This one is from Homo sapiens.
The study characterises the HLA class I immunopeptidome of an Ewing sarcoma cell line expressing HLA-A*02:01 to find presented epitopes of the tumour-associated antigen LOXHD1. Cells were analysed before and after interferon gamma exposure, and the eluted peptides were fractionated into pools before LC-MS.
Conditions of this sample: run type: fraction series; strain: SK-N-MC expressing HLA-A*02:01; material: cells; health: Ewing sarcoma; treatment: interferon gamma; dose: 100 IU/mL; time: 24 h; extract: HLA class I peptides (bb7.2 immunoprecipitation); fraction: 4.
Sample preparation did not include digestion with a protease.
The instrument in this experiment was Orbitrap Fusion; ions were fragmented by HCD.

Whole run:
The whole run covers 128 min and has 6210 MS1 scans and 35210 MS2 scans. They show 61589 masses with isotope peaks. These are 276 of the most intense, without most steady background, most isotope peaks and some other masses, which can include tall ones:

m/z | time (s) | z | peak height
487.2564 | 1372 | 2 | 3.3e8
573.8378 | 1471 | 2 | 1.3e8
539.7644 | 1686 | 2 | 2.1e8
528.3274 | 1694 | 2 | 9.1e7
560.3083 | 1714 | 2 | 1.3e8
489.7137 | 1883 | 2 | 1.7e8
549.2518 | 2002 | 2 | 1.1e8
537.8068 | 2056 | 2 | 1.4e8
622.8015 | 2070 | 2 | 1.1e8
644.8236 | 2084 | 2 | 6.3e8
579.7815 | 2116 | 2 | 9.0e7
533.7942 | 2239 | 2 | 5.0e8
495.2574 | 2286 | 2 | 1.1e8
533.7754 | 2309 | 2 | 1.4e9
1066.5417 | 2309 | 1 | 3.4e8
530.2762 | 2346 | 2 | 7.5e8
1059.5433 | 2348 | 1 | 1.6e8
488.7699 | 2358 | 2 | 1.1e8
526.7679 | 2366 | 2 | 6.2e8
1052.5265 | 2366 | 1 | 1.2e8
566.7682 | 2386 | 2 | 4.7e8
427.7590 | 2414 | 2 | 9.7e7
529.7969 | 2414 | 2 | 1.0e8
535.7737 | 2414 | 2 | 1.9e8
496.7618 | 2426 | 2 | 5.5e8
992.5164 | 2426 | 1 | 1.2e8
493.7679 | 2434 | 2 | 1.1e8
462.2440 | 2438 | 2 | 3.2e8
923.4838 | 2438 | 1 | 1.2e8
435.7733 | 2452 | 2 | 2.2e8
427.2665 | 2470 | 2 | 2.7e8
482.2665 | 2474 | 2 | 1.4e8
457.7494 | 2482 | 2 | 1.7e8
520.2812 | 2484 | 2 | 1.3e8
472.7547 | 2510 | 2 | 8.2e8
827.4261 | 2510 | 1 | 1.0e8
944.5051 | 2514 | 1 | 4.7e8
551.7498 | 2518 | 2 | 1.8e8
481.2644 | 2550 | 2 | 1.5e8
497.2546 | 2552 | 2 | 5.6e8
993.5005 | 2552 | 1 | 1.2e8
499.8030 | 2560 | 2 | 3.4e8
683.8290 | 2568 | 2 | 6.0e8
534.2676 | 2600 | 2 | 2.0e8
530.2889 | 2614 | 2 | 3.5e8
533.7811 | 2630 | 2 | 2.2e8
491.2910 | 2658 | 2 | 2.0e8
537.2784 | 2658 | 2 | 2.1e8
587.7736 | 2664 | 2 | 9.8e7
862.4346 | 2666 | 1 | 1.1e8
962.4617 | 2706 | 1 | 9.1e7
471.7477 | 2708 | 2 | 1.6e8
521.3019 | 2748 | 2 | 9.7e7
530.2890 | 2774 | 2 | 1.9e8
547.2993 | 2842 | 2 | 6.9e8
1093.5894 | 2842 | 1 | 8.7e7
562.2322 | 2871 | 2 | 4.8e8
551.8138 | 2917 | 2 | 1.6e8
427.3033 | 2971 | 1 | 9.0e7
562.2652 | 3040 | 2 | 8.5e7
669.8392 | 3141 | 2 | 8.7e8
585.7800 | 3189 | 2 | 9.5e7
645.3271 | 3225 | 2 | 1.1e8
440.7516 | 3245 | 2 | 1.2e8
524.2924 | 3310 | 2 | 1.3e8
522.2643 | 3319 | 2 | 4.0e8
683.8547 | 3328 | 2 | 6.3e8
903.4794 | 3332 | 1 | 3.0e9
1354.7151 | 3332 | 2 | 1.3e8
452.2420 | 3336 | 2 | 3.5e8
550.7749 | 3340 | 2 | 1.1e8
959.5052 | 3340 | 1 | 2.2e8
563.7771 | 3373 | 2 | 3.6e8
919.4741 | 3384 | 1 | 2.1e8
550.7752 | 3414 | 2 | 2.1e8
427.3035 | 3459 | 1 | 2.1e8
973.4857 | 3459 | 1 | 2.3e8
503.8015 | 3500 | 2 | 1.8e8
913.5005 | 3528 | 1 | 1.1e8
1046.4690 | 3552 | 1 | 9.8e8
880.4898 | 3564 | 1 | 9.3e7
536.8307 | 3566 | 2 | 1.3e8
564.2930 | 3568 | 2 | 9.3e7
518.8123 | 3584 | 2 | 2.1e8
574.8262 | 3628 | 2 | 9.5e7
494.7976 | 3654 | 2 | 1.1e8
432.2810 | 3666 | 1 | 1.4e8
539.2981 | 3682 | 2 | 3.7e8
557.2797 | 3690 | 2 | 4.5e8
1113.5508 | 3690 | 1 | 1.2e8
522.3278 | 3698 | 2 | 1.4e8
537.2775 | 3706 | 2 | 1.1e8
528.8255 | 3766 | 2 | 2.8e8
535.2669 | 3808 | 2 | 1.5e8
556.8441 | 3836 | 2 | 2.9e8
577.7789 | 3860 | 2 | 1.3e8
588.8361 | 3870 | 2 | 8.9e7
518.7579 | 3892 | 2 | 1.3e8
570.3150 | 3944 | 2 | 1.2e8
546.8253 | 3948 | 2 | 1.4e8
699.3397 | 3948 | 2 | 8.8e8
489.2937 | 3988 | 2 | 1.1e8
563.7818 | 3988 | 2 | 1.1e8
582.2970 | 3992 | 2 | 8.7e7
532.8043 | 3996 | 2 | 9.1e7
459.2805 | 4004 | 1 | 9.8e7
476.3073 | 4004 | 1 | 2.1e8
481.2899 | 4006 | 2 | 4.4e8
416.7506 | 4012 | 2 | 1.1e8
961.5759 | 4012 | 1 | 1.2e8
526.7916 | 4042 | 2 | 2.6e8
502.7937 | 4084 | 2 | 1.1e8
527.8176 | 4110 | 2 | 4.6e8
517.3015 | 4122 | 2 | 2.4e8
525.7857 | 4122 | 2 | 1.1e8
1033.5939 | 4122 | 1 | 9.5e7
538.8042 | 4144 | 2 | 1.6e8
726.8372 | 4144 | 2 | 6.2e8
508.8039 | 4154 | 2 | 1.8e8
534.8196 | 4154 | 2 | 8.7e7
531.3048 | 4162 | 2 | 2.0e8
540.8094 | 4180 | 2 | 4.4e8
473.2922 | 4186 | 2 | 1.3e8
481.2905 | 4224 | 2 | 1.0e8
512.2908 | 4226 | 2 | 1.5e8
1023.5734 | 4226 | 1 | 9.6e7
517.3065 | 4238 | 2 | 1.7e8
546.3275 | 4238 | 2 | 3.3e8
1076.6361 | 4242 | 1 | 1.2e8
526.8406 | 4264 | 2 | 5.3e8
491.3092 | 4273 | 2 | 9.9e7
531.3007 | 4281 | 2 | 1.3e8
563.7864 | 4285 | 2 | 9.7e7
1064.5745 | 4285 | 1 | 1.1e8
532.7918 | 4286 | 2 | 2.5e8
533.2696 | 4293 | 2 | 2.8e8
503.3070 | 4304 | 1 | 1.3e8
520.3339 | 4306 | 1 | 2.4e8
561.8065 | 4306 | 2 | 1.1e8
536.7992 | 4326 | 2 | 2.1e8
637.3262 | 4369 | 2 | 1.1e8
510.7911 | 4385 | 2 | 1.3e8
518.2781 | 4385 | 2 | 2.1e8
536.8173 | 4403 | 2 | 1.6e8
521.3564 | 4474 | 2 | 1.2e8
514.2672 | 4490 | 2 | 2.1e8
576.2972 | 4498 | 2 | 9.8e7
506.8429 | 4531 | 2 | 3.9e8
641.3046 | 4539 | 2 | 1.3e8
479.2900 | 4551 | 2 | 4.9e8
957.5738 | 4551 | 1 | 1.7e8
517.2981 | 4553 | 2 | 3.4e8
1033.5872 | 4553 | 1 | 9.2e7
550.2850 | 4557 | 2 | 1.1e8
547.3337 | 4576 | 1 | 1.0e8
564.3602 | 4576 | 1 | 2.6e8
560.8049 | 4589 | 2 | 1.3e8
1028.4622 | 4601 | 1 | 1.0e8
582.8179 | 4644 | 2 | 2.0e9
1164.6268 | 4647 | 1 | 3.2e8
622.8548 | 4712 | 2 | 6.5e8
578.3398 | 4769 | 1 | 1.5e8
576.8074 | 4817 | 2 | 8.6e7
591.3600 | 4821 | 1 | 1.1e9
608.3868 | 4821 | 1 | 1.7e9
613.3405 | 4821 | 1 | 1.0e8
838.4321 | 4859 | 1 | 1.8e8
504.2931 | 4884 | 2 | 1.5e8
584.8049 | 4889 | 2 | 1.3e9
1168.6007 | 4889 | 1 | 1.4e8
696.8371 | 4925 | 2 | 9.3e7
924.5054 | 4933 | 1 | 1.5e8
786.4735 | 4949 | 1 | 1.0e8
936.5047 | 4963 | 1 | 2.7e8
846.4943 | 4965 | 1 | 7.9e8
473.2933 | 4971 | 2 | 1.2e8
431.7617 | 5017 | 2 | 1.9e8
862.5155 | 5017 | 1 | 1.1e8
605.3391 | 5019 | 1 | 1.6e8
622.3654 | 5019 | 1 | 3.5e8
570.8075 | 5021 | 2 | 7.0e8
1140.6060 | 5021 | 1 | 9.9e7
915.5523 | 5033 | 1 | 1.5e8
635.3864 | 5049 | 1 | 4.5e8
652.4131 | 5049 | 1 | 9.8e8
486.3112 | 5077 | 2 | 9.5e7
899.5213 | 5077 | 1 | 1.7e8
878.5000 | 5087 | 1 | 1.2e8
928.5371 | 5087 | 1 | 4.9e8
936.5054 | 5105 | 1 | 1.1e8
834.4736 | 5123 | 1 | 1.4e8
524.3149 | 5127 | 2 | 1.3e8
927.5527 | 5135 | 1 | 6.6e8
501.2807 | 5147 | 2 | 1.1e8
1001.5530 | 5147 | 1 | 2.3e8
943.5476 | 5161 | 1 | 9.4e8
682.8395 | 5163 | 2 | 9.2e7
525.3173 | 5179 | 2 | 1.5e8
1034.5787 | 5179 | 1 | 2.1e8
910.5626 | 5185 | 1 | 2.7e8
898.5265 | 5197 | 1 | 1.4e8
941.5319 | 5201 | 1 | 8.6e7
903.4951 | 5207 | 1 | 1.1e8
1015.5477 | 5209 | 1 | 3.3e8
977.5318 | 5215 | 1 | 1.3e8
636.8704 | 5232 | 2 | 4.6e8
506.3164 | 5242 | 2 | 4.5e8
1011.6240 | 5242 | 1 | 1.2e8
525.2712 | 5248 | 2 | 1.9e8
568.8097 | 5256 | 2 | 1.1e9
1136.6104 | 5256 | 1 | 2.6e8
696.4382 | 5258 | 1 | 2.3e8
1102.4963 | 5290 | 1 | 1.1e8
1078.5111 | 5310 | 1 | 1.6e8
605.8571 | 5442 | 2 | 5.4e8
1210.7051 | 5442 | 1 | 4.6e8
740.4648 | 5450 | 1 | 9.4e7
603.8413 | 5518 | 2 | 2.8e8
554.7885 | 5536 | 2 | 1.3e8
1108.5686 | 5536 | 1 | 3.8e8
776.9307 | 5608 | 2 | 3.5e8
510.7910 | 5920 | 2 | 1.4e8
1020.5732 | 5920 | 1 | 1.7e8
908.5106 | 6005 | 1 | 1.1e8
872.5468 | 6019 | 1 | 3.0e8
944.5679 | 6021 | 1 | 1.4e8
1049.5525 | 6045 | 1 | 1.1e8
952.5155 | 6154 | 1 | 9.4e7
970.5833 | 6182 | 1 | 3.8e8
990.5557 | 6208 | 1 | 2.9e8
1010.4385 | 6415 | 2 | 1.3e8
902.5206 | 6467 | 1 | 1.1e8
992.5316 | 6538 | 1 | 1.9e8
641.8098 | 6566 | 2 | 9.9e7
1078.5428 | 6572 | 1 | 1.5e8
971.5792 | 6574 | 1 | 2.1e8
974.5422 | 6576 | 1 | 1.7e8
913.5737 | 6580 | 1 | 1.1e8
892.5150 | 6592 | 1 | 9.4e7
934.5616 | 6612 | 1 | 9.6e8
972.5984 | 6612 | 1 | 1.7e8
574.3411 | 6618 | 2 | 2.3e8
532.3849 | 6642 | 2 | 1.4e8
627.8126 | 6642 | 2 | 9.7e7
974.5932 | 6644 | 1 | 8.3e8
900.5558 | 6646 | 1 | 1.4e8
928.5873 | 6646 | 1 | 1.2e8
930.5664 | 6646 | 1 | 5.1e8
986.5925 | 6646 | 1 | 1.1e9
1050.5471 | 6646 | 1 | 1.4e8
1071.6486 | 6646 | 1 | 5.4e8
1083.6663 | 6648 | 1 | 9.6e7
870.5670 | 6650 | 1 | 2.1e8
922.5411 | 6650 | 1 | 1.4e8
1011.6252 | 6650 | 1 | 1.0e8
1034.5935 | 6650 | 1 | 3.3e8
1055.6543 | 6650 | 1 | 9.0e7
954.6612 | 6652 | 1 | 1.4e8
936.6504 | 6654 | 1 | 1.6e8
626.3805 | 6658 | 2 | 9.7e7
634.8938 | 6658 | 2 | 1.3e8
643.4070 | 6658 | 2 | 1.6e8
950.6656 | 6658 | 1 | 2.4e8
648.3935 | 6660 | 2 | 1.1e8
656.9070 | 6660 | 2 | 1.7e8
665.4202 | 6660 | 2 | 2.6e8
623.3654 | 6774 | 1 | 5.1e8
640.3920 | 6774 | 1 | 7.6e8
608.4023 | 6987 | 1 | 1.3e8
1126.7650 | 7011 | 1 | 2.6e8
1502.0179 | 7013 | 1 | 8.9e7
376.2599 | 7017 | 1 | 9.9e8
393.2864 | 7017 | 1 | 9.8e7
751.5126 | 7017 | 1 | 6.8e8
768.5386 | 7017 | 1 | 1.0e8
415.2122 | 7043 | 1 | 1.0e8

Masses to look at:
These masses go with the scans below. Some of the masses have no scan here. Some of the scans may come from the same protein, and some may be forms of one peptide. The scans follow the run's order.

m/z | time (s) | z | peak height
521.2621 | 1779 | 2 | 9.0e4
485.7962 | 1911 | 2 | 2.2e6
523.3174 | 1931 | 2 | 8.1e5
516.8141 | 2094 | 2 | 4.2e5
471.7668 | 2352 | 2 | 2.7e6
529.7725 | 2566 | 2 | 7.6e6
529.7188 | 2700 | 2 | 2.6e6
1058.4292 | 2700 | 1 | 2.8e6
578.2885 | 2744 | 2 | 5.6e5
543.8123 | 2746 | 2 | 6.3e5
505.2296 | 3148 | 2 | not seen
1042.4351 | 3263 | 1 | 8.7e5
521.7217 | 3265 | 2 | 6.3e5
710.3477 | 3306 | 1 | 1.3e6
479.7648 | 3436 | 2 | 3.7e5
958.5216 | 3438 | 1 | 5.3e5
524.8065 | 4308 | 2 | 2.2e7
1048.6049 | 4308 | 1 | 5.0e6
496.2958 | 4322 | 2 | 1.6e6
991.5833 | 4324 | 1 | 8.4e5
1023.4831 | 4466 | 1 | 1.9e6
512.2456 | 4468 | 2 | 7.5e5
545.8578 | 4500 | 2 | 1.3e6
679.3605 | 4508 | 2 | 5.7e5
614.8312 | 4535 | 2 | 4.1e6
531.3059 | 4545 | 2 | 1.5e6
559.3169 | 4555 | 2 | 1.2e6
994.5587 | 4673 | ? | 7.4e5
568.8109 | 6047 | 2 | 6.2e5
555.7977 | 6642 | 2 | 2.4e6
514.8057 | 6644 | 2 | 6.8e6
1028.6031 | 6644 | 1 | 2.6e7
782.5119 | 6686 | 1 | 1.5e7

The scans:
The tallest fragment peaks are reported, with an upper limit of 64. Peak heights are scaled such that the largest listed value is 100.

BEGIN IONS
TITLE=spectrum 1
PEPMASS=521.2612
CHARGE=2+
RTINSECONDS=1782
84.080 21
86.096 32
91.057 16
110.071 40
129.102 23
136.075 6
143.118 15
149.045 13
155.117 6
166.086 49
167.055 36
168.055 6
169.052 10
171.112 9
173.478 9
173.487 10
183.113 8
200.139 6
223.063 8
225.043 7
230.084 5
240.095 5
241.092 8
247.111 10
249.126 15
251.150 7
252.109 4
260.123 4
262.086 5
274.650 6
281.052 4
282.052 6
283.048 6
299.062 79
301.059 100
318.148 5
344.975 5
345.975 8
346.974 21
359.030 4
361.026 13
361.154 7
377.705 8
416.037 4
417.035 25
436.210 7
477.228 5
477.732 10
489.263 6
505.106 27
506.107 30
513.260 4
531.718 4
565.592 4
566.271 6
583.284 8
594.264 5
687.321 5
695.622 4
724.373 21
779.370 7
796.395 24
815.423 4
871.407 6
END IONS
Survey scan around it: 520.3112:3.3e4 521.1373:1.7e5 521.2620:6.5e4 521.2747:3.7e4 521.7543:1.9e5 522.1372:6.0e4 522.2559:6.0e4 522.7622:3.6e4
Interpreted peaks: none made
Peptide call: none found

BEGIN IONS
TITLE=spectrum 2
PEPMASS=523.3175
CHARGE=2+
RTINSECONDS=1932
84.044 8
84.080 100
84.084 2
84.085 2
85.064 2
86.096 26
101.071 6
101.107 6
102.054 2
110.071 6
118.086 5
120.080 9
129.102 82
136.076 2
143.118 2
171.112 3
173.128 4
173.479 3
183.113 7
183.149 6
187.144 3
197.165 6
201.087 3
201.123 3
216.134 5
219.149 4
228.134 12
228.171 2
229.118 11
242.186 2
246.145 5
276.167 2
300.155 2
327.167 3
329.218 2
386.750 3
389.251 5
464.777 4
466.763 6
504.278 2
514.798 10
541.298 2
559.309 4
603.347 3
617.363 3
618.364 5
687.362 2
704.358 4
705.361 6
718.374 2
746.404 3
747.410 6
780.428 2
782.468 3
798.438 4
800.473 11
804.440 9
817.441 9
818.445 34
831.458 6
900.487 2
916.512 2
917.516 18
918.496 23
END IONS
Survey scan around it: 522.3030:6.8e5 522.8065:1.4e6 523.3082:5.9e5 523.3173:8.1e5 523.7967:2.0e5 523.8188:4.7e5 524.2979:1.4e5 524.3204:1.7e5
Interpreted peaks: immonium E-H2O = 84.04, immonium K-NH3 = 84.08, immonium L/I = 86.10, immonium Q = 101.07, a1 = 101.11, immonium E = 102.05, y1 = 118.09, y2-H2O = 228.13, y2-NH3 = 229.12, b2 = 242.19, y2 = 246.15, b3 = 329.22, b8^2 = 464.78, p-NH3^2 = 514.80, b7-H2O = 782.47, y7 = 804.44
Peptide call: KISKETIQV
Probability correct: 70%
Alternative assignments: KLSETLKNL 20%
More than one peptide fits the precursor and some of the fragments.
Likely also present: KVAEVETRL [z=2] - b2 = 228.17, y3 = 389.25, y5 = 617.36, y6 = 746.40, y7 = 817.44, y8 = 916.51

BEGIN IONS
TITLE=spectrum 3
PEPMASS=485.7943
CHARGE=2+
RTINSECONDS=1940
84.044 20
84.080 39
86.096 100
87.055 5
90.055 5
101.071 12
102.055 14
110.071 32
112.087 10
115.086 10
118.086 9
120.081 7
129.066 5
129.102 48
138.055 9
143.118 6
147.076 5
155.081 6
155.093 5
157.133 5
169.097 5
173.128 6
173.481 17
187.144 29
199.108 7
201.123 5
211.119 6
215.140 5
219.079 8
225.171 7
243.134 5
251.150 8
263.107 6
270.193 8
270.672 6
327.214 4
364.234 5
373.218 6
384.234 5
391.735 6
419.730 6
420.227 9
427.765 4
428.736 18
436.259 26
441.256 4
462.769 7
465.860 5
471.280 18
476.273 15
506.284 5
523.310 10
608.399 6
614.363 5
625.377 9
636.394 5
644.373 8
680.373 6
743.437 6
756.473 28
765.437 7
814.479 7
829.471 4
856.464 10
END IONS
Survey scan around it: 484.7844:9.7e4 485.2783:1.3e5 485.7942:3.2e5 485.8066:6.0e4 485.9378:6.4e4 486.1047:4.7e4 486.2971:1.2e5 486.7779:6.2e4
Interpreted peaks: immonium E-H2O = 84.04, immonium L/I = 86.10, immonium E = 102.06, immonium R-NH3 = 112.09, y1 = 118.09, b2-NH3 = 211.12, b5^2 = 270.67, b3 = 327.21, b4 = 384.23, b7^2 = 391.74, b5-NH3 = 523.31, b6-NH3 = 636.39, y6 = 644.37, y7 = 743.44, b7-NH3 = 765.44, y8 = 814.48
Peptide call: RAVGRLEAV
Probability correct: 90%

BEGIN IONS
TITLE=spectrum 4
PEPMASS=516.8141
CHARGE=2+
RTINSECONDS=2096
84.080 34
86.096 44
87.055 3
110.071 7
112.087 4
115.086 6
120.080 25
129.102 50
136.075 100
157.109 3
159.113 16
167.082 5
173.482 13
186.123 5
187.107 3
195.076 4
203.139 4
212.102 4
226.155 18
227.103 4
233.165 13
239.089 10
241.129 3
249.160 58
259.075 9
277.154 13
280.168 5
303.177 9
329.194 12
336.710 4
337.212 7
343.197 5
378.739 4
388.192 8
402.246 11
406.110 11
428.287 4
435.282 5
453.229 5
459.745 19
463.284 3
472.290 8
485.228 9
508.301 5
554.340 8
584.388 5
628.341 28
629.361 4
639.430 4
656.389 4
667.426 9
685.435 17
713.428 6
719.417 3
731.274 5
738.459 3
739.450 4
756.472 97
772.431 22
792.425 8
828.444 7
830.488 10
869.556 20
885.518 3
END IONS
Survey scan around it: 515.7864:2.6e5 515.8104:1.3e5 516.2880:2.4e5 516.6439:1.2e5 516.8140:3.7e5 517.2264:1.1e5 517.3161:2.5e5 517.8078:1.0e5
Interpreted peaks: immonium K-NH3 = 84.08, immonium L/I = 86.10, immonium R-NH3 = 112.09, immonium Y = 136.08, y2 = 203.14, internal PK = 226.16, a2 = 249.16, b2 = 277.15, b5^2 = 303.18, internal ATR = 329.19, y7^2 = 378.74, y4 = 428.29, y8^2 = 435.28, b8-H2O^2 = 463.28, b8^2 = 472.29, p-NH3^2 = 508.30, y5 = 584.39, y6-H2O = 667.43, y6 = 685.44, y7-H2O = 738.46, y7-NH3 = 739.45, y7 = 756.47, b7 = 830.49, y8 = 869.56
Peptide call: YLATRPKLA
Probability correct: 99%
From: Exportin-7 (XPO7, Q9UIA9)

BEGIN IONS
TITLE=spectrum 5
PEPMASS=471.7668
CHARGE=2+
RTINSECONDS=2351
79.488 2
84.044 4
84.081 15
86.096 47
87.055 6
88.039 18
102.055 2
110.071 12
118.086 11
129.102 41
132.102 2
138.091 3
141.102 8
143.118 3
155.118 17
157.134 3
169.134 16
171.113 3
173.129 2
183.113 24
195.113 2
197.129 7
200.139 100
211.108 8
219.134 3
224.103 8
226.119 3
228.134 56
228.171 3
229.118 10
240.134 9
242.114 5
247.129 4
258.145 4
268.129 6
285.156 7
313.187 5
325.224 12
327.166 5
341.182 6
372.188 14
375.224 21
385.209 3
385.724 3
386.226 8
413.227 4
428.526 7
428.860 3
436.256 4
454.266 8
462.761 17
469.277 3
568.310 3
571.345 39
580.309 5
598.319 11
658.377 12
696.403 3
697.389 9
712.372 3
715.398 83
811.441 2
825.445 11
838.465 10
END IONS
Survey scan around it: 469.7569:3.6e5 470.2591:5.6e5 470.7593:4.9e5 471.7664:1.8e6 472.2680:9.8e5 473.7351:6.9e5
Interpreted peaks: immonium E-H2O = 84.04, immonium K-NH3 = 84.08, immonium L/I = 86.10, a1 = 87.06, immonium E = 102.06, y1 = 118.09, internal LG-CO = 143.12, internal PV-CO = 169.13, internal LG = 171.11, internal PV = 197.13, a2 = 200.14, b2-NH3 = 211.11, internal GSP-H2O = 224.10, b2 = 228.13, internal VK = 228.17, y2-H2O = 229.12, internal KE-H2O = 240.13, internal GSP = 242.11, y2 = 247.13, internal KE = 258.15, b3-NH3 = 268.13, b3 = 285.16, internal PVK = 325.22, internal GSPV = 341.18, b4 = 372.19, y3 = 375.22, b8^2 = 413.23, internal PVKE = 454.27, p-H2O^2 = 462.76, b6 = 568.31, y5 = 571.35, y6 = 658.38, b7 = 696.40, y7-H2O = 697.39, y7 = 715.40, b8 = 825.45
Peptide call: NLGSPVKEV
Probability correct: 99%
From: HEAT repeat-containing protein 1 (HEATR1, Q9H583)

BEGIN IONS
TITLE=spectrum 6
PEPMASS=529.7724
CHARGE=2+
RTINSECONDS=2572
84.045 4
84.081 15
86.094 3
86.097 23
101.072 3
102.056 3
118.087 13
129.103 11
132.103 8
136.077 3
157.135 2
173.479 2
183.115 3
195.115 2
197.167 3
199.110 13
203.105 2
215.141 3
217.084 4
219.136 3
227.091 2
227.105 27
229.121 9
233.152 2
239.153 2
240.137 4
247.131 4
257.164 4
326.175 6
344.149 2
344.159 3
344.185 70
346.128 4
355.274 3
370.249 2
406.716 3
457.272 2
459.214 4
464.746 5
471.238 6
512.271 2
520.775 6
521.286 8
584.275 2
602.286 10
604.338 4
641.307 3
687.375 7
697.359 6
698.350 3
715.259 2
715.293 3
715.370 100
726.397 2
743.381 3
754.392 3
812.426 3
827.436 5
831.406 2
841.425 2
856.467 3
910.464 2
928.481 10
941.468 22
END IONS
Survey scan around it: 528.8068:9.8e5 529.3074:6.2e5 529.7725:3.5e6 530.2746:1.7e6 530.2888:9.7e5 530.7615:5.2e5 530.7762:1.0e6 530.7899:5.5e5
Interpreted peaks: immonium E-H2O = 84.05, immonium K-NH3 = 84.08, immonium L/I = 86.10, immonium Q = 101.07, immonium E = 102.06, y1 = 118.09, internal PE-CO = 199.11, internal ES = 217.08, internal PE = 227.11, y2-H2O = 229.12, b2-H2O = 239.15, b2-NH3 = 240.14, y2 = 247.13, b2 = 257.16, y3-H2O = 326.18, y3 = 344.19, internal ESE = 346.13, b7^2 = 406.72, y4 = 457.27, internal ESEI = 459.21, b8^2 = 471.24, p-H2O^2 = 520.78, b5-H2O = 584.28, b5 = 602.29, a6 = 687.38, b6-H2O = 697.36, b6-NH3 = 698.35, b6 = 715.37, b7 = 812.43, b8 = 941.47
Peptide call: KQESEIPEV
Probability correct: 45%
Alternative assignments: KQTLDEPEV 20%; KQSEEIPEV 10%

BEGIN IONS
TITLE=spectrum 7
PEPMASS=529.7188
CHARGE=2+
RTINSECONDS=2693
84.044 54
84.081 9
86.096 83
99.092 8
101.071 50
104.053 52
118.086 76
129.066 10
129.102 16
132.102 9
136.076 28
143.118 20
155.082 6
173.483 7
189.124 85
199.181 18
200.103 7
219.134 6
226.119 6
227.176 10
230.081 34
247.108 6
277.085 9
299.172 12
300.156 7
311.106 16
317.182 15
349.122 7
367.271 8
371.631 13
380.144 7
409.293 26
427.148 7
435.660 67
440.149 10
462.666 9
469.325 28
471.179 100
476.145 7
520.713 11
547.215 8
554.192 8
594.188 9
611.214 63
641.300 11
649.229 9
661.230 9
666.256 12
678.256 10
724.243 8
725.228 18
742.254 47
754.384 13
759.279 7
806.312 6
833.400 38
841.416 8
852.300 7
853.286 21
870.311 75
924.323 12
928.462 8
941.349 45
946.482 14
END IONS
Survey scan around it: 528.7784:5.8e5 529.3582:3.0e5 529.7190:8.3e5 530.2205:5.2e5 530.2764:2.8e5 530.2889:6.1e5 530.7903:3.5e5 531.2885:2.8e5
Interpreted peaks: immonium E-H2O = 84.04, immonium Q = 101.07, immonium M = 104.05, y1 = 118.09, immonium Y = 136.08, y2 = 189.12, internal QA = 200.10, b2-CH4SO = 247.11, internal M(ox)E = 277.09, y3-H2O = 299.17, y3-NH3 = 300.16, b2 = 311.11, y3 = 317.18, b3 = 440.15, p-H2O^2 = 520.71, b5-CH4SO = 547.22, b4 = 554.19, b5-NH3 = 594.19, b5 = 611.21, b6-CH4SO = 678.26, b6-H2O = 724.24, b6-NH3 = 725.23, b6 = 742.25, b7-CH4SO = 806.31, b7-H2O = 852.30, b7-NH3 = 853.29, b7 = 870.31, b8-NH3 = 924.32, b8 = 941.35
Peptide call: YM(ox)ENGMQAV
Probability correct: 99%
From: E3 SUMO-protein ligase CBX4 (CBX4, O00257)

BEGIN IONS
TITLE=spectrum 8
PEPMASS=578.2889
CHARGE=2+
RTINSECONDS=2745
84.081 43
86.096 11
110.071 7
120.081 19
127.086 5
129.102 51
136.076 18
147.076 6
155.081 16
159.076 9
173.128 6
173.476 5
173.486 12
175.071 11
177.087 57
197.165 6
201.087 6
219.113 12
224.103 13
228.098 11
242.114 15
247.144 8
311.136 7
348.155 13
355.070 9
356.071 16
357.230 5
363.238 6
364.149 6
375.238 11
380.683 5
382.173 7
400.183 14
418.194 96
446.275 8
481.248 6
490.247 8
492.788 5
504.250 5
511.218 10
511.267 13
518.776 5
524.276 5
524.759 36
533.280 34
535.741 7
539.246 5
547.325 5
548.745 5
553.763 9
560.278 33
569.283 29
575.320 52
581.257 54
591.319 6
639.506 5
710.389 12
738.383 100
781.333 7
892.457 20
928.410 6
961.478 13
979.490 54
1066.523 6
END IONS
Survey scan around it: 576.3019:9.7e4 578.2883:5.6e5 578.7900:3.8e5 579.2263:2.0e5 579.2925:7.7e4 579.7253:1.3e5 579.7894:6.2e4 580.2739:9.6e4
Interpreted peaks: immonium K-NH3 = 84.08, immonium F = 120.08, internal PG-CO = 127.09, immonium Y = 136.08, internal SS-CO = 147.08, internal PG = 155.08, y2-H2O = 159.08, internal SS = 175.07, y2 = 177.09, internal AE = 201.09, internal FA = 219.11, internal PGS-H2O = 224.10, internal PGS = 242.11, internal VF = 247.14, internal FAE = 348.16, b3-H2O = 357.23, internal AEY = 364.15, b3 = 375.24, y5-H2O = 400.18, y5 = 418.19, b4 = 446.28, b9-H2O^2 = 481.25, b9^2 = 490.25, internal FAEY = 511.22, b10-H2O^2 = 524.76, a5 = 547.33, p-H2O^2 = 569.28, b5 = 575.32, y6 = 581.26, a6 = 710.39, b6 = 738.38, y8 = 781.33, b8 = 892.46, y9 = 928.41, b9-H2O = 961.48, b9 = 979.49, b10 = 1066.52
Peptide call: KVFAEYPGSSA
Probability correct: 99%
From: HEAT repeat-containing protein 1 (HEATR1, Q9H583)

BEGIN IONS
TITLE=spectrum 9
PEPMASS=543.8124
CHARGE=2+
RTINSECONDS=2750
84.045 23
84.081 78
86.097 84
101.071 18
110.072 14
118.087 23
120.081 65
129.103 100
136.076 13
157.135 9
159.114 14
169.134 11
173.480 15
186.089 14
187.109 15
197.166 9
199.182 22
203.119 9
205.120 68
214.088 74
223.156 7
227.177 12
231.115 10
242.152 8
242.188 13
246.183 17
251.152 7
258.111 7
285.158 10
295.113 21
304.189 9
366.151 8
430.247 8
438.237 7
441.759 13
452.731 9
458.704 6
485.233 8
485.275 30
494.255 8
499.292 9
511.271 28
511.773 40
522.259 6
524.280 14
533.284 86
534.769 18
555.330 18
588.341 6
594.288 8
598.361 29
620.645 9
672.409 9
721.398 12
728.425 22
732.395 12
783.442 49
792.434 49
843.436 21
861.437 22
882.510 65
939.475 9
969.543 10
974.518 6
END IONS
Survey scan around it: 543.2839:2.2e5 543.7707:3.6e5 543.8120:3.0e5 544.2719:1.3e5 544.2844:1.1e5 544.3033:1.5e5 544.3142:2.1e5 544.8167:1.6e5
Interpreted peaks: immonium E-H2O = 84.05, immonium K-NH3 = 84.08, immonium L/I = 86.10, immonium Q = 101.07, y1 = 118.09, y2-H2O = 187.11, y2 = 205.12, b2 = 242.19, internal VGQ = 285.16, y3 = 304.19, b8^2 = 441.76, b9^2 = 485.28, b4 = 499.29, y6 = 588.34, b5 = 598.36, b7 = 783.44, b8 = 882.51, b9 = 969.54
Peptide call: KLQEVGQVSV
Probability correct: 99%
From: Integrin alpha-V (ITGAV, P06756)

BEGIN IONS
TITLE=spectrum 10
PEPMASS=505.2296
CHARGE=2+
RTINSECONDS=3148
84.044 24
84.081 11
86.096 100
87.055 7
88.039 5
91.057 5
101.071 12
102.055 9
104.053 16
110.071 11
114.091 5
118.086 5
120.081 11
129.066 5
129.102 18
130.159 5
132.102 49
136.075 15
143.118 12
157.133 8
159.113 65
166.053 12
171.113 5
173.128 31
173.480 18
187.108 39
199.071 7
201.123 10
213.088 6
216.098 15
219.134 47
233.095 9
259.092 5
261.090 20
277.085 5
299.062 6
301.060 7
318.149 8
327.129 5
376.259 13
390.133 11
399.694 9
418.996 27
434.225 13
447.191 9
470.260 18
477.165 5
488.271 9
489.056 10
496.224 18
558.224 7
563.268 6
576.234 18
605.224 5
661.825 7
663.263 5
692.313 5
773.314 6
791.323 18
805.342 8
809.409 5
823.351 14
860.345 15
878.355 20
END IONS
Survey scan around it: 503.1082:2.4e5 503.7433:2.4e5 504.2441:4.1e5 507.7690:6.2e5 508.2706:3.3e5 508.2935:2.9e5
Interpreted peaks: immonium E-H2O = 84.04, immonium L/I = 86.10, immonium Q = 101.07, immonium E = 102.06, immonium M = 104.05, y1-H2O = 114.09, y1 = 132.10, a2 = 159.11, b2 = 187.11, y2-H2O = 201.12, internal SQ = 216.10, y2 = 219.13, internal ME-CO = 233.10, internal EE = 259.09, internal ME = 261.09, b3 = 318.15, internal MEE = 390.13, y4 = 434.23, b4 = 447.19, internal MEES = 477.17, p-H2O^2 = 496.22, b5-H2O = 558.22, y5 = 563.27, b5 = 576.23, b6 = 663.26, y6 = 692.31, b7-H2O = 773.31, b7 = 791.32, y7-H2O = 805.34, y7 = 823.35, b8-H2O = 860.35, b8 = 878.36
Peptide call: SVMEESQSL
Probability correct: 99%
From: LON peptidase N-terminal domain and RING finger protein 1 (LONRF1, Q17RB8)

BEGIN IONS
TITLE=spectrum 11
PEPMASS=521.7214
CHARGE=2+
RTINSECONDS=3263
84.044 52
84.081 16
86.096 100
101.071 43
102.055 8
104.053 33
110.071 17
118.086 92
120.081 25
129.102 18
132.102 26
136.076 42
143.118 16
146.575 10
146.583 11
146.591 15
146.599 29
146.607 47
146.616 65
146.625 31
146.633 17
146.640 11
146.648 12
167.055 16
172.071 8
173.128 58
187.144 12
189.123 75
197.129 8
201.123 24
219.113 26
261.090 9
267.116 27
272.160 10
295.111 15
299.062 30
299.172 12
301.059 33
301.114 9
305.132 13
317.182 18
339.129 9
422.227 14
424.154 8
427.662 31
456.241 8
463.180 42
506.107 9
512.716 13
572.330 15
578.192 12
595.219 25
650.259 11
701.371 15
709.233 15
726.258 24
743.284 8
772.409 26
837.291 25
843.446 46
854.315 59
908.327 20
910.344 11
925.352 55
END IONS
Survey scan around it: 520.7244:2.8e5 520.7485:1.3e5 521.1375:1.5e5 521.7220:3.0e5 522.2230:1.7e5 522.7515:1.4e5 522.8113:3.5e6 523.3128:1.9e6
Relative to scan 7, the neutral mass is about 15.99 Da lighter. Recurring here: that scan's y1, y2 and y3. Shifted by that mass: scan 7's b2 to 295.11, b3 to 424.15, b5 to 595.22, b6 to 726.26, b7 to 854.32.
Interpreted peaks: immonium E-H2O = 84.04, immonium Q = 101.07, immonium E = 102.06, immonium M = 104.05, y1 = 118.09, immonium Y = 136.08, y2 = 189.12, a2 = 267.12, b2 = 295.11, y3-H2O = 299.17, internal ENG = 301.11, y3 = 317.18, b3 = 424.15, p-H2O^2 = 512.72, b5-NH3 = 578.19, b5 = 595.22, b6-NH3 = 709.23, b6 = 726.26, b7-NH3 = 837.29, b7 = 854.32, b8-NH3 = 908.33, b8 = 925.35
Peptide call: YMENGMQAV
Probability correct: 99%
From: E3 SUMO-protein ligase CBX4 (CBX4, O00257)
Likely also present: SLAAEFRHL [z=2] - y1 = 132.10, b2 = 201.12, b3 = 272.16, y4 = 572.33, y5 = 701.37, y6 = 772.41, y7 = 843.45

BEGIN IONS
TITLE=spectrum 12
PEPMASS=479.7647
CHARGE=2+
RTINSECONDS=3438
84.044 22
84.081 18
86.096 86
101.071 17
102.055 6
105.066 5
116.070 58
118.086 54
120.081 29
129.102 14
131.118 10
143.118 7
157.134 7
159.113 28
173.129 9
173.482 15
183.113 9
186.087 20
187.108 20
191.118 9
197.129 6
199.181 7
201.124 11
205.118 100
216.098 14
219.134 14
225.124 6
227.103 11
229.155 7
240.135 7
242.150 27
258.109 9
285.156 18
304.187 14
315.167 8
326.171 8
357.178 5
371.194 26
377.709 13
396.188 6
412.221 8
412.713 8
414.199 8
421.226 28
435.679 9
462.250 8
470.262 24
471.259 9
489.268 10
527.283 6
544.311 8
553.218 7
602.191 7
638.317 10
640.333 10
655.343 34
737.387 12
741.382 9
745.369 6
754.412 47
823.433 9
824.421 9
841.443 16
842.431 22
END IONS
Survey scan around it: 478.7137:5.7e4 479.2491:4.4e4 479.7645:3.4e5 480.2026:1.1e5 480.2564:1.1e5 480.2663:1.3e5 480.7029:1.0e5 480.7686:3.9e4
Compared with scan 9, the neutral mass is about 128.10 Da lighter. The peaks in common include that scan's y1, y2 and y3. Moved by the same mass: scan 9's b4 to 371.19 (b3 here), b5 to 470.26 (b4 here), b7 to 655.34 (b6 here), b8 to 754.41 (b7 here), b9 to 841.44 (b8 here).
Interpreted peaks: immonium E-H2O = 84.04, immonium L/I = 86.10, immonium Q = 101.07, immonium E = 102.06, y1 = 118.09, internal GQ = 186.09, y2-H2O = 187.11, y2 = 205.12, b2-NH3 = 225.12, b2 = 242.15, internal QE = 258.11, internal VGQ = 285.16, y3 = 304.19, internal QVS = 315.17, internal QEV = 357.18, b3 = 371.19, internal QEVG = 414.20, b4 = 470.26, y5 = 489.27, b5 = 527.28, b6-NH3 = 638.32, b6 = 655.34, b7-NH3 = 737.39, b7 = 754.41, b8-H2O = 823.43, b8-NH3 = 824.42, b8 = 841.44
Peptide call: LQEVGQVSV
Probability correct: 99%
From: Integrin alpha-V (ITGAV, P06756)

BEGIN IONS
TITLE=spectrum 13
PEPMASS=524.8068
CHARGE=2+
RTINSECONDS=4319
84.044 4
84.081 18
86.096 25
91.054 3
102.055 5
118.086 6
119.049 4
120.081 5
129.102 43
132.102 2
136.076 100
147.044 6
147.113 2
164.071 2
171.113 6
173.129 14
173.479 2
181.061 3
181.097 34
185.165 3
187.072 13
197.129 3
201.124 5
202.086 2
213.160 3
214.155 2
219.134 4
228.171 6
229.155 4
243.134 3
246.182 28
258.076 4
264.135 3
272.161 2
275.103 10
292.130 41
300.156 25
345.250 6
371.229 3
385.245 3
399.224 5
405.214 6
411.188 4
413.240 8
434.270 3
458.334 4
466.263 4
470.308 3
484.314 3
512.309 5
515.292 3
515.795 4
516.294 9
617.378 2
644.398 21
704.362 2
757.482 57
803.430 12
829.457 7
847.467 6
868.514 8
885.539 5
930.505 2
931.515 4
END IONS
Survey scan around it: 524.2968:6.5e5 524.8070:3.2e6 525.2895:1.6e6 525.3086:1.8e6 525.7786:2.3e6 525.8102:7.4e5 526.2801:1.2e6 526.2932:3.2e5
Interpreted peaks: immonium E-H2O = 84.04, immonium K-NH3 = 84.08, immonium L/I = 86.10, immonium E = 102.06, y1 = 118.09, immonium Y = 136.08, internal LG = 171.11, internal LV-CO = 185.17, internal GE = 187.07, internal LV = 213.16, y2-H2O = 228.17, y2-NH3 = 229.16, internal EL = 243.13, y2 = 246.18, a2 = 264.14, b2-NH3 = 275.10, b2 = 292.13, internal LGE = 300.16, y3 = 345.25, internal GELV = 399.22, b3 = 405.21, internal LGEL = 413.24, y8-H2O^2 = 434.27, y4 = 458.33, b8^2 = 466.26, p-H2O^2 = 515.80, p-NH3^2 = 516.29, y6 = 644.40, b6 = 704.36, y7 = 757.48, b7 = 803.43, y8-NH3 = 868.51, y8 = 885.54
Peptide call: YQLGELVKV
Probability correct: 99%
From: Exportin-7 (XPO7, Q9UIA9)
Likely also present: SIIRFPDTV [z=2] - b2 = 201.12, y2 = 219.13, b4 = 470.31, b5 = 617.38, b7 = 829.46, y7 = 847.47, b8 = 930.51

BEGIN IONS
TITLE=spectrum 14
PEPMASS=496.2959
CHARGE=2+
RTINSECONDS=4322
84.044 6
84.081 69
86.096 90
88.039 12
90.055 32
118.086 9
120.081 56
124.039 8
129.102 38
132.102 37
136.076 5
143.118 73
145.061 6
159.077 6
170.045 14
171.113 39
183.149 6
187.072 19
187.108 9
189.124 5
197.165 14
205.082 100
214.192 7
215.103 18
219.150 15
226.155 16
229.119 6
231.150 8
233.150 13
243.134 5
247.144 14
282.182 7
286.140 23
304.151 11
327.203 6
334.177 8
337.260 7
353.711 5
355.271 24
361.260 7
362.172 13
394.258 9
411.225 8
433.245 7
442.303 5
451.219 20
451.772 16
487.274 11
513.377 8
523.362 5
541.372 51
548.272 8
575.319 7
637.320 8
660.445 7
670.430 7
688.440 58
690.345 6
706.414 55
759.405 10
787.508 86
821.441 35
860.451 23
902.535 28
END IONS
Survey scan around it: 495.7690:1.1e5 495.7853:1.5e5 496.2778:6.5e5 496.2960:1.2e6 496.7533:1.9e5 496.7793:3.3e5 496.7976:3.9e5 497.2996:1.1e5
Interpreted peaks: immonium K-NH3 = 84.08, immonium L/I = 86.10, immonium D = 88.04, y1 = 90.06, immonium F = 120.08, y2-H2O = 187.07, internal SV = 187.11, y2 = 205.08, a2 = 214.19, internal VD = 215.10, internal VF-CO = 219.15, internal VF = 247.14, y3-H2O = 286.14, y3 = 304.15, internal SVF = 334.18, b3-H2O = 337.26, b3 = 355.27, internal FVD = 362.17, b7^2 = 394.26, internal SVFV = 433.25, b4 = 442.30, y4 = 451.22, b8^2 = 451.77, a5 = 513.38, b5-H2O = 523.36, b5 = 541.37, y6 = 637.32, a6 = 660.45, b6-H2O = 670.43, b6 = 688.44, b7 = 787.51, b8 = 902.54
Peptide call: KIISVFVDA
Probability correct: 99%
From: HEAT repeat-containing protein 1 (HEATR1, Q9H583)

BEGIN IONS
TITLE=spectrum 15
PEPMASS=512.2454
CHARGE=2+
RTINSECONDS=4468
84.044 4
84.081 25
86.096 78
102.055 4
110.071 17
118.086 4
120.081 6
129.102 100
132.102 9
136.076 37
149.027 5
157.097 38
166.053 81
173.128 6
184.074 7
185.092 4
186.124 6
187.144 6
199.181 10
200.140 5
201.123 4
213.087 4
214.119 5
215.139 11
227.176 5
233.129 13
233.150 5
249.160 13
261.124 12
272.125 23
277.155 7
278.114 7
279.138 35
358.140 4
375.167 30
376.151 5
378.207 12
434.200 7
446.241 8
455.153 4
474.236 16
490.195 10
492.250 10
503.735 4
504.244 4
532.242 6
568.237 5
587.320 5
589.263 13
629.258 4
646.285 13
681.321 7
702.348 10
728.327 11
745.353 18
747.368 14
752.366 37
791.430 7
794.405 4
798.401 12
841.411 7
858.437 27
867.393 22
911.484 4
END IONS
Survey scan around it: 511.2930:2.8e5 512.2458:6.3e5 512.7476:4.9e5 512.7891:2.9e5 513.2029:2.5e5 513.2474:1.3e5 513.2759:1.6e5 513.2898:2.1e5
Interpreted peaks: immonium L/I = 86.10, y1-CH4SO = 102.06, a2 = 129.10, immonium Y = 136.08, b2 = 157.10, y1 = 166.05, internal DP-CO = 185.09, internal NV-CO = 186.12, internal DP = 213.09, internal NV = 214.12, y2-CH4SO = 215.14, internal PY-CO = 233.13, internal PY = 261.12, b3 = 272.13, internal YN = 278.11, y2 = 279.14, internal PYN = 375.17, internal DPY = 376.15, y3 = 378.21, y4-H2O = 474.24, internal DPYN = 490.20, y4 = 492.25, p-NH3^2 = 503.74, a5 = 504.24, b5 = 532.24, internal PYNVL = 587.32, b6-NH3 = 629.26, b6 = 646.29, b7-NH3 = 728.33, b7 = 745.35, y6 = 752.37, b8-NH3 = 841.41, b8 = 858.44, y7 = 867.39
Peptide call: GVDPYNVLM(ox)
Probability correct: 99%
From: Chloride channel CLIC-like protein 1 (CLCC1, Q96S66)
Likely also present: ILDDSHLLV [z=2] - y1 = 118.09, b2 = 227.18, b6 = 681.32, b7 = 794.41, y7 = 798.40, y8 = 911.48

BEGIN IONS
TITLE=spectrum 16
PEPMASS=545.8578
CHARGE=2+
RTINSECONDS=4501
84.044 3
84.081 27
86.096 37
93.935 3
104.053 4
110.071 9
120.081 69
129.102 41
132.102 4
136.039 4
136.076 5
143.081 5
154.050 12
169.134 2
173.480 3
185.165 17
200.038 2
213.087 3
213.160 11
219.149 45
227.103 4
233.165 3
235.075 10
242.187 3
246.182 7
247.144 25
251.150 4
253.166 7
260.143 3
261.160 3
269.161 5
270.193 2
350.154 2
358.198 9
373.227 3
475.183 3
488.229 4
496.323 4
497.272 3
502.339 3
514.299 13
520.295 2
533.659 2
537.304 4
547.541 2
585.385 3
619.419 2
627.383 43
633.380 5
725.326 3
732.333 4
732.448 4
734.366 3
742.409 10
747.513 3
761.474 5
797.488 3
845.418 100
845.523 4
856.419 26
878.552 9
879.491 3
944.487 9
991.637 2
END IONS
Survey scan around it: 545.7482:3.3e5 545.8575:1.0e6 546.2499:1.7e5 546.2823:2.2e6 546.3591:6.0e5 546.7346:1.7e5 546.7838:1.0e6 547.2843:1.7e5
Interpreted peaks: immonium K-NH3 = 84.08, immonium L/I = 86.10, immonium M = 104.05, immonium F = 120.08, a2 = 185.17, b2 = 213.16, y2 = 246.18, internal LMK = 373.23, y8^2 = 496.32, internal KLFI = 502.34, internal MKLF = 520.30, b5 = 585.39, y5 = 619.42, b6 = 732.45, y6 = 747.51, y7 = 878.55, y8 = 991.64
Peptide call: VLMKLFIKV
Probability correct: 99%
From: HEAT repeat-containing protein 1 (HEATR1, Q9H583)
Likely also present: FVCDIRPEI [z=2] - y1 = 132.10, b2 = 247.14, b3 = 350.15, y3 = 358.20, y4 = 514.30, y5 = 627.38, b6 = 734.37, y6 = 742.41, y7 = 845.42, y8 = 944.49

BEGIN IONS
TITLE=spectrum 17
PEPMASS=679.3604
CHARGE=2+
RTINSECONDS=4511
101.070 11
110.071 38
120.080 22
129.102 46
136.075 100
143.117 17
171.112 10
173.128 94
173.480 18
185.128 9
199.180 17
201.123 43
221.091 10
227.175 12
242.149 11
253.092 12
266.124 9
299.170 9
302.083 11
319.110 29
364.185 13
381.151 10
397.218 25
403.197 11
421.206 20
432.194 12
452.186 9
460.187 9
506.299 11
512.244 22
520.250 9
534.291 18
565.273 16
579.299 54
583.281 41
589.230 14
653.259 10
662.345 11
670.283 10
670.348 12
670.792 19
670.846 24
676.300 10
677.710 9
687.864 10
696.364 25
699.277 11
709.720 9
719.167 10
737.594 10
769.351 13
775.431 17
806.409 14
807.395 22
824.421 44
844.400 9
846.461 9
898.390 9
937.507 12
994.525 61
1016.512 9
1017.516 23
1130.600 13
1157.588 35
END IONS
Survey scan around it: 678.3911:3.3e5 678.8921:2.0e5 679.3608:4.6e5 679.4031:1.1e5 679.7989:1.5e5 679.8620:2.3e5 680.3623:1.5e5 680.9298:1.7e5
Interpreted peaks: immonium Q = 101.07, immonium H = 110.07, immonium Y = 136.08, internal GI-CO = 143.12, internal GI = 171.11, a2 = 173.13, internal IA = 185.13, b2 = 201.12, internal YG = 221.09, y2-H2O = 242.15, internal DH = 253.09, internal HQ = 266.12, internal GIQ = 299.17, b3 = 364.19, internal DHQ = 381.15, y3 = 397.22, b4-H2O = 403.20, b4 = 421.21, internal ADHQ = 452.19, a5 = 506.30, y4 = 512.24, b5 = 534.29, y5-H2O = 565.27, y10^2 = 579.30, y5 = 583.28, b6 = 662.35, p-H2O^2 = 670.35, p-NH3^2 = 670.85, y6 = 696.36, b7 = 775.43, y7-H2O = 806.41, y7-NH3 = 807.40, y7 = 824.42, b8 = 846.46, y8 = 937.51, y9 = 994.53, y10 = 1157.59
Peptide call: SLYGIQIADHQL
Probability correct: 99%
From: Zinc finger and BTB domain-containing protein 2 (ZBTB2, Q8N680)

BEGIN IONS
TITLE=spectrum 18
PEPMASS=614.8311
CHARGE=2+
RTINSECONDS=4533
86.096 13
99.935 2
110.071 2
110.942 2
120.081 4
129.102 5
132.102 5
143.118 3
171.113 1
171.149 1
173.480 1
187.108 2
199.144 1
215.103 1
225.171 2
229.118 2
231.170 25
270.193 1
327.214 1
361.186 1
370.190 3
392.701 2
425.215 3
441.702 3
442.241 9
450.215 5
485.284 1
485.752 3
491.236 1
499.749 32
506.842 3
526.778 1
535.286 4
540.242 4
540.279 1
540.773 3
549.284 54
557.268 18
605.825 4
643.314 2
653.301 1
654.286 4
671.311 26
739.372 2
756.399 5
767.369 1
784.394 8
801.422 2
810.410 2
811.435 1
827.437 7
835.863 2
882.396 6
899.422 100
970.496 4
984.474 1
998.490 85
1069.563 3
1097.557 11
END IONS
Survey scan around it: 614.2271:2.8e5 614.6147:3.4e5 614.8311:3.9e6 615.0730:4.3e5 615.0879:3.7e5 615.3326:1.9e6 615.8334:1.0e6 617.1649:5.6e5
Interpreted peaks: immonium L/I = 86.10, y1 = 132.10, internal LG-CO = 143.12, internal LG = 171.11, internal VV-CO = 171.15, internal DV-CO = 187.11, internal VV = 199.14, internal DV = 215.10, internal ID = 229.12, y2 = 231.17, b2 = 270.19, b3 = 327.21, b7^2 = 392.70, b4-NH3 = 425.22, b8-NH3^2 = 441.70, b4 = 442.24, b8^2 = 450.22, b9-NH3^2 = 491.24, b9^2 = 499.75, b5-NH3 = 540.24, b10-H2O^2 = 540.28, b10-NH3^2 = 540.77, b10^2 = 549.28, b5 = 557.27, p-H2O^2 = 605.83, a6 = 643.31, b6-H2O = 653.30, b6-NH3 = 654.29, b6 = 671.31, a7 = 756.40, b7-NH3 = 767.37, b7 = 784.39, b8-NH3 = 882.40, b8 = 899.42, a9 = 970.50, b9 = 998.49, a10 = 1069.56, b10 = 1097.56
Peptide call: RLGDDNIDVVL
Probability correct: 99%
From: HEAT repeat-containing protein 1 (HEATR1, Q9H583)

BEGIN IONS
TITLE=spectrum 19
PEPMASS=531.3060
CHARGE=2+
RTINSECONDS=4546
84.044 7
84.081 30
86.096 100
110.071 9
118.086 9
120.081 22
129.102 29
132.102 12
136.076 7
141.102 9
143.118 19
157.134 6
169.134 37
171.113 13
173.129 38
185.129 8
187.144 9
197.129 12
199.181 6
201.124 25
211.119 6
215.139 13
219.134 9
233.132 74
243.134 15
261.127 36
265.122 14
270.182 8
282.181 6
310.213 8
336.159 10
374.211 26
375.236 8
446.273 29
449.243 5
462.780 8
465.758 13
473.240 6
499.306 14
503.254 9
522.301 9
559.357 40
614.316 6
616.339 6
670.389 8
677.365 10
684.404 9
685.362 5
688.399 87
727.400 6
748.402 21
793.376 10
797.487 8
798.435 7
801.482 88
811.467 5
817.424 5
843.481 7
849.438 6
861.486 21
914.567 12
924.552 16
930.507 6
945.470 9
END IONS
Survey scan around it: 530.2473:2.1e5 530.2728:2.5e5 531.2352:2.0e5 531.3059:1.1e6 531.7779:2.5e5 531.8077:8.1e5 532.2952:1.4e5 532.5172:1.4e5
Interpreted peaks: immonium E-H2O = 84.04, immonium L/I = 86.10, y1 = 132.10, internal LA-CO = 157.13, internal LA = 185.13, b2-CH4SO = 197.13, y2-H2O = 201.12, internal LE-CO = 215.14, y2 = 219.13, a2 = 233.13, internal LE = 243.13, b2 = 261.13, b3-CH4SO = 310.21, b3 = 374.21, y3 = 375.24, y4 = 446.27, b8^2 = 465.76, p-CH4SO^2 = 499.31, b4 = 503.25, p-H2O^2 = 522.30, y5 = 559.36, b5 = 616.34, y6-H2O = 670.39, y6 = 688.40, y7 = 801.48, b7 = 843.48, y8 = 914.57, b8 = 930.51
Peptide call: M(ox)LLELARSL
Probability correct: 99%
From: E3 ubiquitin-protein ligase RNF181 (RNF181, Q9P0P0)
Likely also present: GLVTNEIAM(ox)V [z=2] - y1 = 118.09, b2 = 171.11, y2 = 265.12, b3 = 270.18, y3 = 336.16, y4 = 449.24, b6 = 614.32, b7 = 727.40, y7 = 793.38, b8 = 798.44, b9 = 945.47

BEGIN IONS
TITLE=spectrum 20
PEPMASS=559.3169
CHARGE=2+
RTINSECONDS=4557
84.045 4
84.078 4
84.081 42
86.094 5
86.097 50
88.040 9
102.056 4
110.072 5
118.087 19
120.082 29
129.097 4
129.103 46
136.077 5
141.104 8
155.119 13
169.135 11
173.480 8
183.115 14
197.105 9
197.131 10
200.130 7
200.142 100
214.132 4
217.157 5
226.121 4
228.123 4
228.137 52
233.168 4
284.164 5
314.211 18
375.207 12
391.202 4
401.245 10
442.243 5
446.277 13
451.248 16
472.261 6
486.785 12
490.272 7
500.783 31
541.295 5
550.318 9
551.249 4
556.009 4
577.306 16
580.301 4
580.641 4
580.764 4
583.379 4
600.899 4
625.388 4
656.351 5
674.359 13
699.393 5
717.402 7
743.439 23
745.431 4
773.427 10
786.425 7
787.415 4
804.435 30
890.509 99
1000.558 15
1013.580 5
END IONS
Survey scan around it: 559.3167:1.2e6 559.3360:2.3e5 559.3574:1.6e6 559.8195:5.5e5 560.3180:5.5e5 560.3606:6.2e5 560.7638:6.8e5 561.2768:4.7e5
Interpreted peaks: immonium K-NH3 = 84.08, immonium L/I = 86.10, immonium D = 88.04, y1 = 118.09, immonium F = 120.08, internal PV-CO = 169.14, internal PV = 197.13, a2 = 200.14, y2 = 217.16, b2 = 228.14, internal VSP = 284.16, y3 = 314.21, b3 = 375.21, internal FDK = 391.20, y4 = 401.25, b8-H2O^2 = 442.24, b8^2 = 451.25, internal FDKV = 490.27, b9^2 = 500.78, p-H2O^2 = 550.32, b6-H2O = 699.39, b6 = 717.40, y7 = 743.44, b7-H2O = 786.43, b7-NH3 = 787.42, b7 = 804.44, y8 = 890.51, b9 = 1000.56
Peptide call: NLFDKVSPVV
Probability correct: 99%
From: Integrin alpha-V (ITGAV, P06756)

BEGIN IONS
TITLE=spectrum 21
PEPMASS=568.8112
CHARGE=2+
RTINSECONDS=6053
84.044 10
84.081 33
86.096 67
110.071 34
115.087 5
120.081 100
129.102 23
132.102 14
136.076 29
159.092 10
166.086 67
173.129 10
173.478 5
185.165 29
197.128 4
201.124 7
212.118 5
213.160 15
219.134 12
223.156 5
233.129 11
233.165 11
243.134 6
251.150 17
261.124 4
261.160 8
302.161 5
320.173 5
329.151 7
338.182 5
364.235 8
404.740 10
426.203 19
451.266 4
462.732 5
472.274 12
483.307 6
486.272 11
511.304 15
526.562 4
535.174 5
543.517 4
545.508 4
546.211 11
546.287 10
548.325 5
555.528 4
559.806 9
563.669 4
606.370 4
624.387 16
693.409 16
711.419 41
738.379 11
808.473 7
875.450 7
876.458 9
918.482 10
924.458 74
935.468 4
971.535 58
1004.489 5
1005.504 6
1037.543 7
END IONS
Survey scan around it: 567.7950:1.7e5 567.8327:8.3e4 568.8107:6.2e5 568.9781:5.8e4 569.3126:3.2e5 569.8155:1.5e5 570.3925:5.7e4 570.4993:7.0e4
Interpreted peaks: immonium L/I = 86.10, immonium H = 110.07, immonium F = 120.08, immonium Y = 136.08, y1 = 166.09, internal LS-CO = 173.13, internal LS = 201.12, internal IH-CO = 223.16, internal PY-CO = 233.13, a2 = 233.17, internal IH = 251.15, internal PY = 261.12, b2 = 261.16, internal HLS-H2O = 320.17, y2 = 329.15, internal HLS = 338.18, internal LIH = 364.24, b7^2 = 404.74, y3 = 426.20, internal IHLS = 451.27, a4 = 483.31, b8^2 = 486.27, b4 = 511.30, p-H2O^2 = 559.81, b5 = 624.39, b6-H2O = 693.41, b6 = 711.42, b7 = 808.47, y7 = 876.46, b8 = 971.54
Peptide call: FLIHLSPYF
Probability correct: 99%
From: HEAT repeat-containing protein 1 (HEATR1, Q9H583)
Likely also present: VLWDRTFSL [z=2] - y1 = 132.10, b2 = 213.16, y2 = 219.13, y6 = 738.38, b7 = 918.48, y7 = 924.46, y8 = 1037.54

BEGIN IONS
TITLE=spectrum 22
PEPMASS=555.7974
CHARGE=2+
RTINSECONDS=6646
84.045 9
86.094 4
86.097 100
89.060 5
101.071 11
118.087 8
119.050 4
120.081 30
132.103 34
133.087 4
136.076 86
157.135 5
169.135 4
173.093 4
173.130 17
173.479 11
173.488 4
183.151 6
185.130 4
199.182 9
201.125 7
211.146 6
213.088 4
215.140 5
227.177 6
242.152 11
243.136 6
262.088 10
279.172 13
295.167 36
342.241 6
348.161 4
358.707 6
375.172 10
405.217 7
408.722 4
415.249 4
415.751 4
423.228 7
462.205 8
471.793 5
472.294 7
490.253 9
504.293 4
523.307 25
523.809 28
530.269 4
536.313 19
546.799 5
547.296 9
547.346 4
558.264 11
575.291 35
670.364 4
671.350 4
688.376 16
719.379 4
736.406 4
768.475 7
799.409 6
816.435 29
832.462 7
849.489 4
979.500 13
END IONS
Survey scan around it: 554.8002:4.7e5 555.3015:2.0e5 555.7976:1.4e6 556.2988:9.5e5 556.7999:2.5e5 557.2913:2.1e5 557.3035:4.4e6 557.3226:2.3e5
Interpreted peaks: immonium Q-NH3 = 84.05, immonium L/I = 86.10, immonium Q = 101.07, y1 = 132.10, immonium Y = 136.08, a2 = 173.13, internal IL-CO = 199.18, b2 = 201.13, internal IL = 227.18, internal LQ = 242.15, internal M(ox)N = 262.09, y2 = 295.17, b3 = 348.16, internal LM(ox)N = 375.17, y3-H2O = 405.22, y3 = 423.23, b4 = 462.21, y4 = 536.31, p-H2O^2 = 546.80, a5 = 547.30, b5-NH3 = 558.26, b5 = 575.29, b6-H2O = 670.36, b6-NH3 = 671.35, b6 = 688.38, b7-NH3 = 799.41, b7 = 816.44, b8 = 979.50
Peptide call: SLM(ox)NILQYL
Probability correct: 99%
From: HEAT repeat-containing protein 1 (HEATR1, Q9H583)

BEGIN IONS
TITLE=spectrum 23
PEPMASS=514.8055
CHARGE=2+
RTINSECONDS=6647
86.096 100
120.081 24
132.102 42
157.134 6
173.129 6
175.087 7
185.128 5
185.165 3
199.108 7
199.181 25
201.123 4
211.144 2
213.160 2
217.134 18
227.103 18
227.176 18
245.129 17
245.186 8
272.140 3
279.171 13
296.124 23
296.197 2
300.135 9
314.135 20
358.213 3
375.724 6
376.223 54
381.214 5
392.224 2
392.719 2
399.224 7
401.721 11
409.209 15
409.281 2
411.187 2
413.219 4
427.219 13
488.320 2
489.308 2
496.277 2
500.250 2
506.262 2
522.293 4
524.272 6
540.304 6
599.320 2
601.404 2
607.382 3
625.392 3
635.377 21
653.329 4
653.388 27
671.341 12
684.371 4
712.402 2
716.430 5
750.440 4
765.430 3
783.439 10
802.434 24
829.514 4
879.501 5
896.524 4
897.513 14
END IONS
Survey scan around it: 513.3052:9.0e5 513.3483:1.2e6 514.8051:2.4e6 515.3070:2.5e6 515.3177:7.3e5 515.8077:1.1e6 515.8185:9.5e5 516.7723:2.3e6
Interpreted peaks: immonium L/I = 86.10, immonium F = 120.08, y1 = 132.10, internal SI-CO = 173.13, internal PE-CO = 199.11, a2 = 199.18, internal SI = 201.12, internal LP = 211.14, internal PF-CO = 217.13, internal PE = 227.10, b2 = 227.18, internal PF = 245.13, y2 = 279.17, internal PES-H2O = 296.12, internal PES = 314.14, y3-H2O = 358.21, y3 = 376.22, internal LPES = 427.22, y4 = 489.31, b5-H2O = 522.29, internal PESIP = 524.27, b5 = 540.30, a6 = 625.39, b6-H2O = 635.38, b6 = 653.39, internal PESIPF = 671.34, b7 = 750.44, y7 = 802.43, b8-H2O = 879.50, b8 = 897.51
Peptide call: LLPESIPFL
Probability correct: 99%
From: HEAT repeat-containing protein 1 (HEATR1, Q9H583)

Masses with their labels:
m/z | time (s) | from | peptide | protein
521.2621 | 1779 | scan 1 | unlabelled | -
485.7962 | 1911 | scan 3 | RAVGRLEAV | -
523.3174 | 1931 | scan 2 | KISKETIQV (uncertain) | -
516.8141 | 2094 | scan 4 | YLATRPKLA | XPO7
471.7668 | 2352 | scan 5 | NLGSPVKEV | HEATR1
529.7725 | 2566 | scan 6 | KQESEIPEV (only a guess) | -
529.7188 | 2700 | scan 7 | YM(ox)ENGMQAV | CBX4
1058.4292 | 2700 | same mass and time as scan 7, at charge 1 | YM(ox)ENGMQAV | CBX4
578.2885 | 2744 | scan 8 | KVFAEYPGSSA | HEATR1
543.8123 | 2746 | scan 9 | KLQEVGQVSV | ITGAV
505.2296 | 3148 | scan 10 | SVMEESQSL | LONRF1
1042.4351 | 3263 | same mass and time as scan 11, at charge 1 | YMENGMQAV | CBX4
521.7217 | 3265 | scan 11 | YMENGMQAV | CBX4
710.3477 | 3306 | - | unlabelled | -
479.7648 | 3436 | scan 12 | LQEVGQVSV | ITGAV
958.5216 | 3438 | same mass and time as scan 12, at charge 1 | LQEVGQVSV | ITGAV
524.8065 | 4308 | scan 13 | YQLGELVKV | XPO7
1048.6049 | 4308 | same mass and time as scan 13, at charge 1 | YQLGELVKV | XPO7
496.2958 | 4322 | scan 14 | KIISVFVDA | HEATR1
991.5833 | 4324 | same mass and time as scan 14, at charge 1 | KIISVFVDA | HEATR1
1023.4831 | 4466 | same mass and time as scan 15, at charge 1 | GVDPYNVLM(ox) | CLCC1
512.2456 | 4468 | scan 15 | GVDPYNVLM(ox) | CLCC1
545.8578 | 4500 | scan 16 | VLMKLFIKV | HEATR1
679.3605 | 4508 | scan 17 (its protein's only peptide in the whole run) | SLYGIQIADHQL | ZBTB2 (rests on one peptide)
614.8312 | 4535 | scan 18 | RLGDDNIDVVL | HEATR1
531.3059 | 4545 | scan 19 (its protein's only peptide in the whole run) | M(ox)LLELARSL | RNF181 (rests on one peptide)
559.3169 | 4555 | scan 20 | NLFDKVSPVV | ITGAV
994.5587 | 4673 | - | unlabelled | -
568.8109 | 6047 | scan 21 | FLIHLSPYF | HEATR1
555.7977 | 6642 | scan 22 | SLM(ox)NILQYL | HEATR1
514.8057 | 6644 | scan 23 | LLPESIPFL | HEATR1
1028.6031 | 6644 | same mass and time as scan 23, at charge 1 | LLPESIPFL | HEATR1
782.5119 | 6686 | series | probably a PEG-type polymer or detergent, in a series 44.026 Da apart in neutral mass | -

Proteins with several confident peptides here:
- Scans 4 and 13: 2 peptides of Exportin-7 (XPO7, Q9UIA9). These scans cover residues 93-101 and 341-349 of its 1087 residues.
- Scans 5, 8, 14, 16, 18, 21, 22 and 23: 8 peptides of HEAT repeat-containing protein 1 (HEATR1, Q9H583). These scans cover residues 97-105, 201-211, 525-535, 847-855, 926-934, 1378-1386, 1462-1470 and 2102-2110 of its 2144 residues.
- Scans 9, 12 and 20: 3 peptides of Integrin alpha-V (ITGAV, P06756). These scans cover residues 338-347 and 751-760 of its 1048 residues.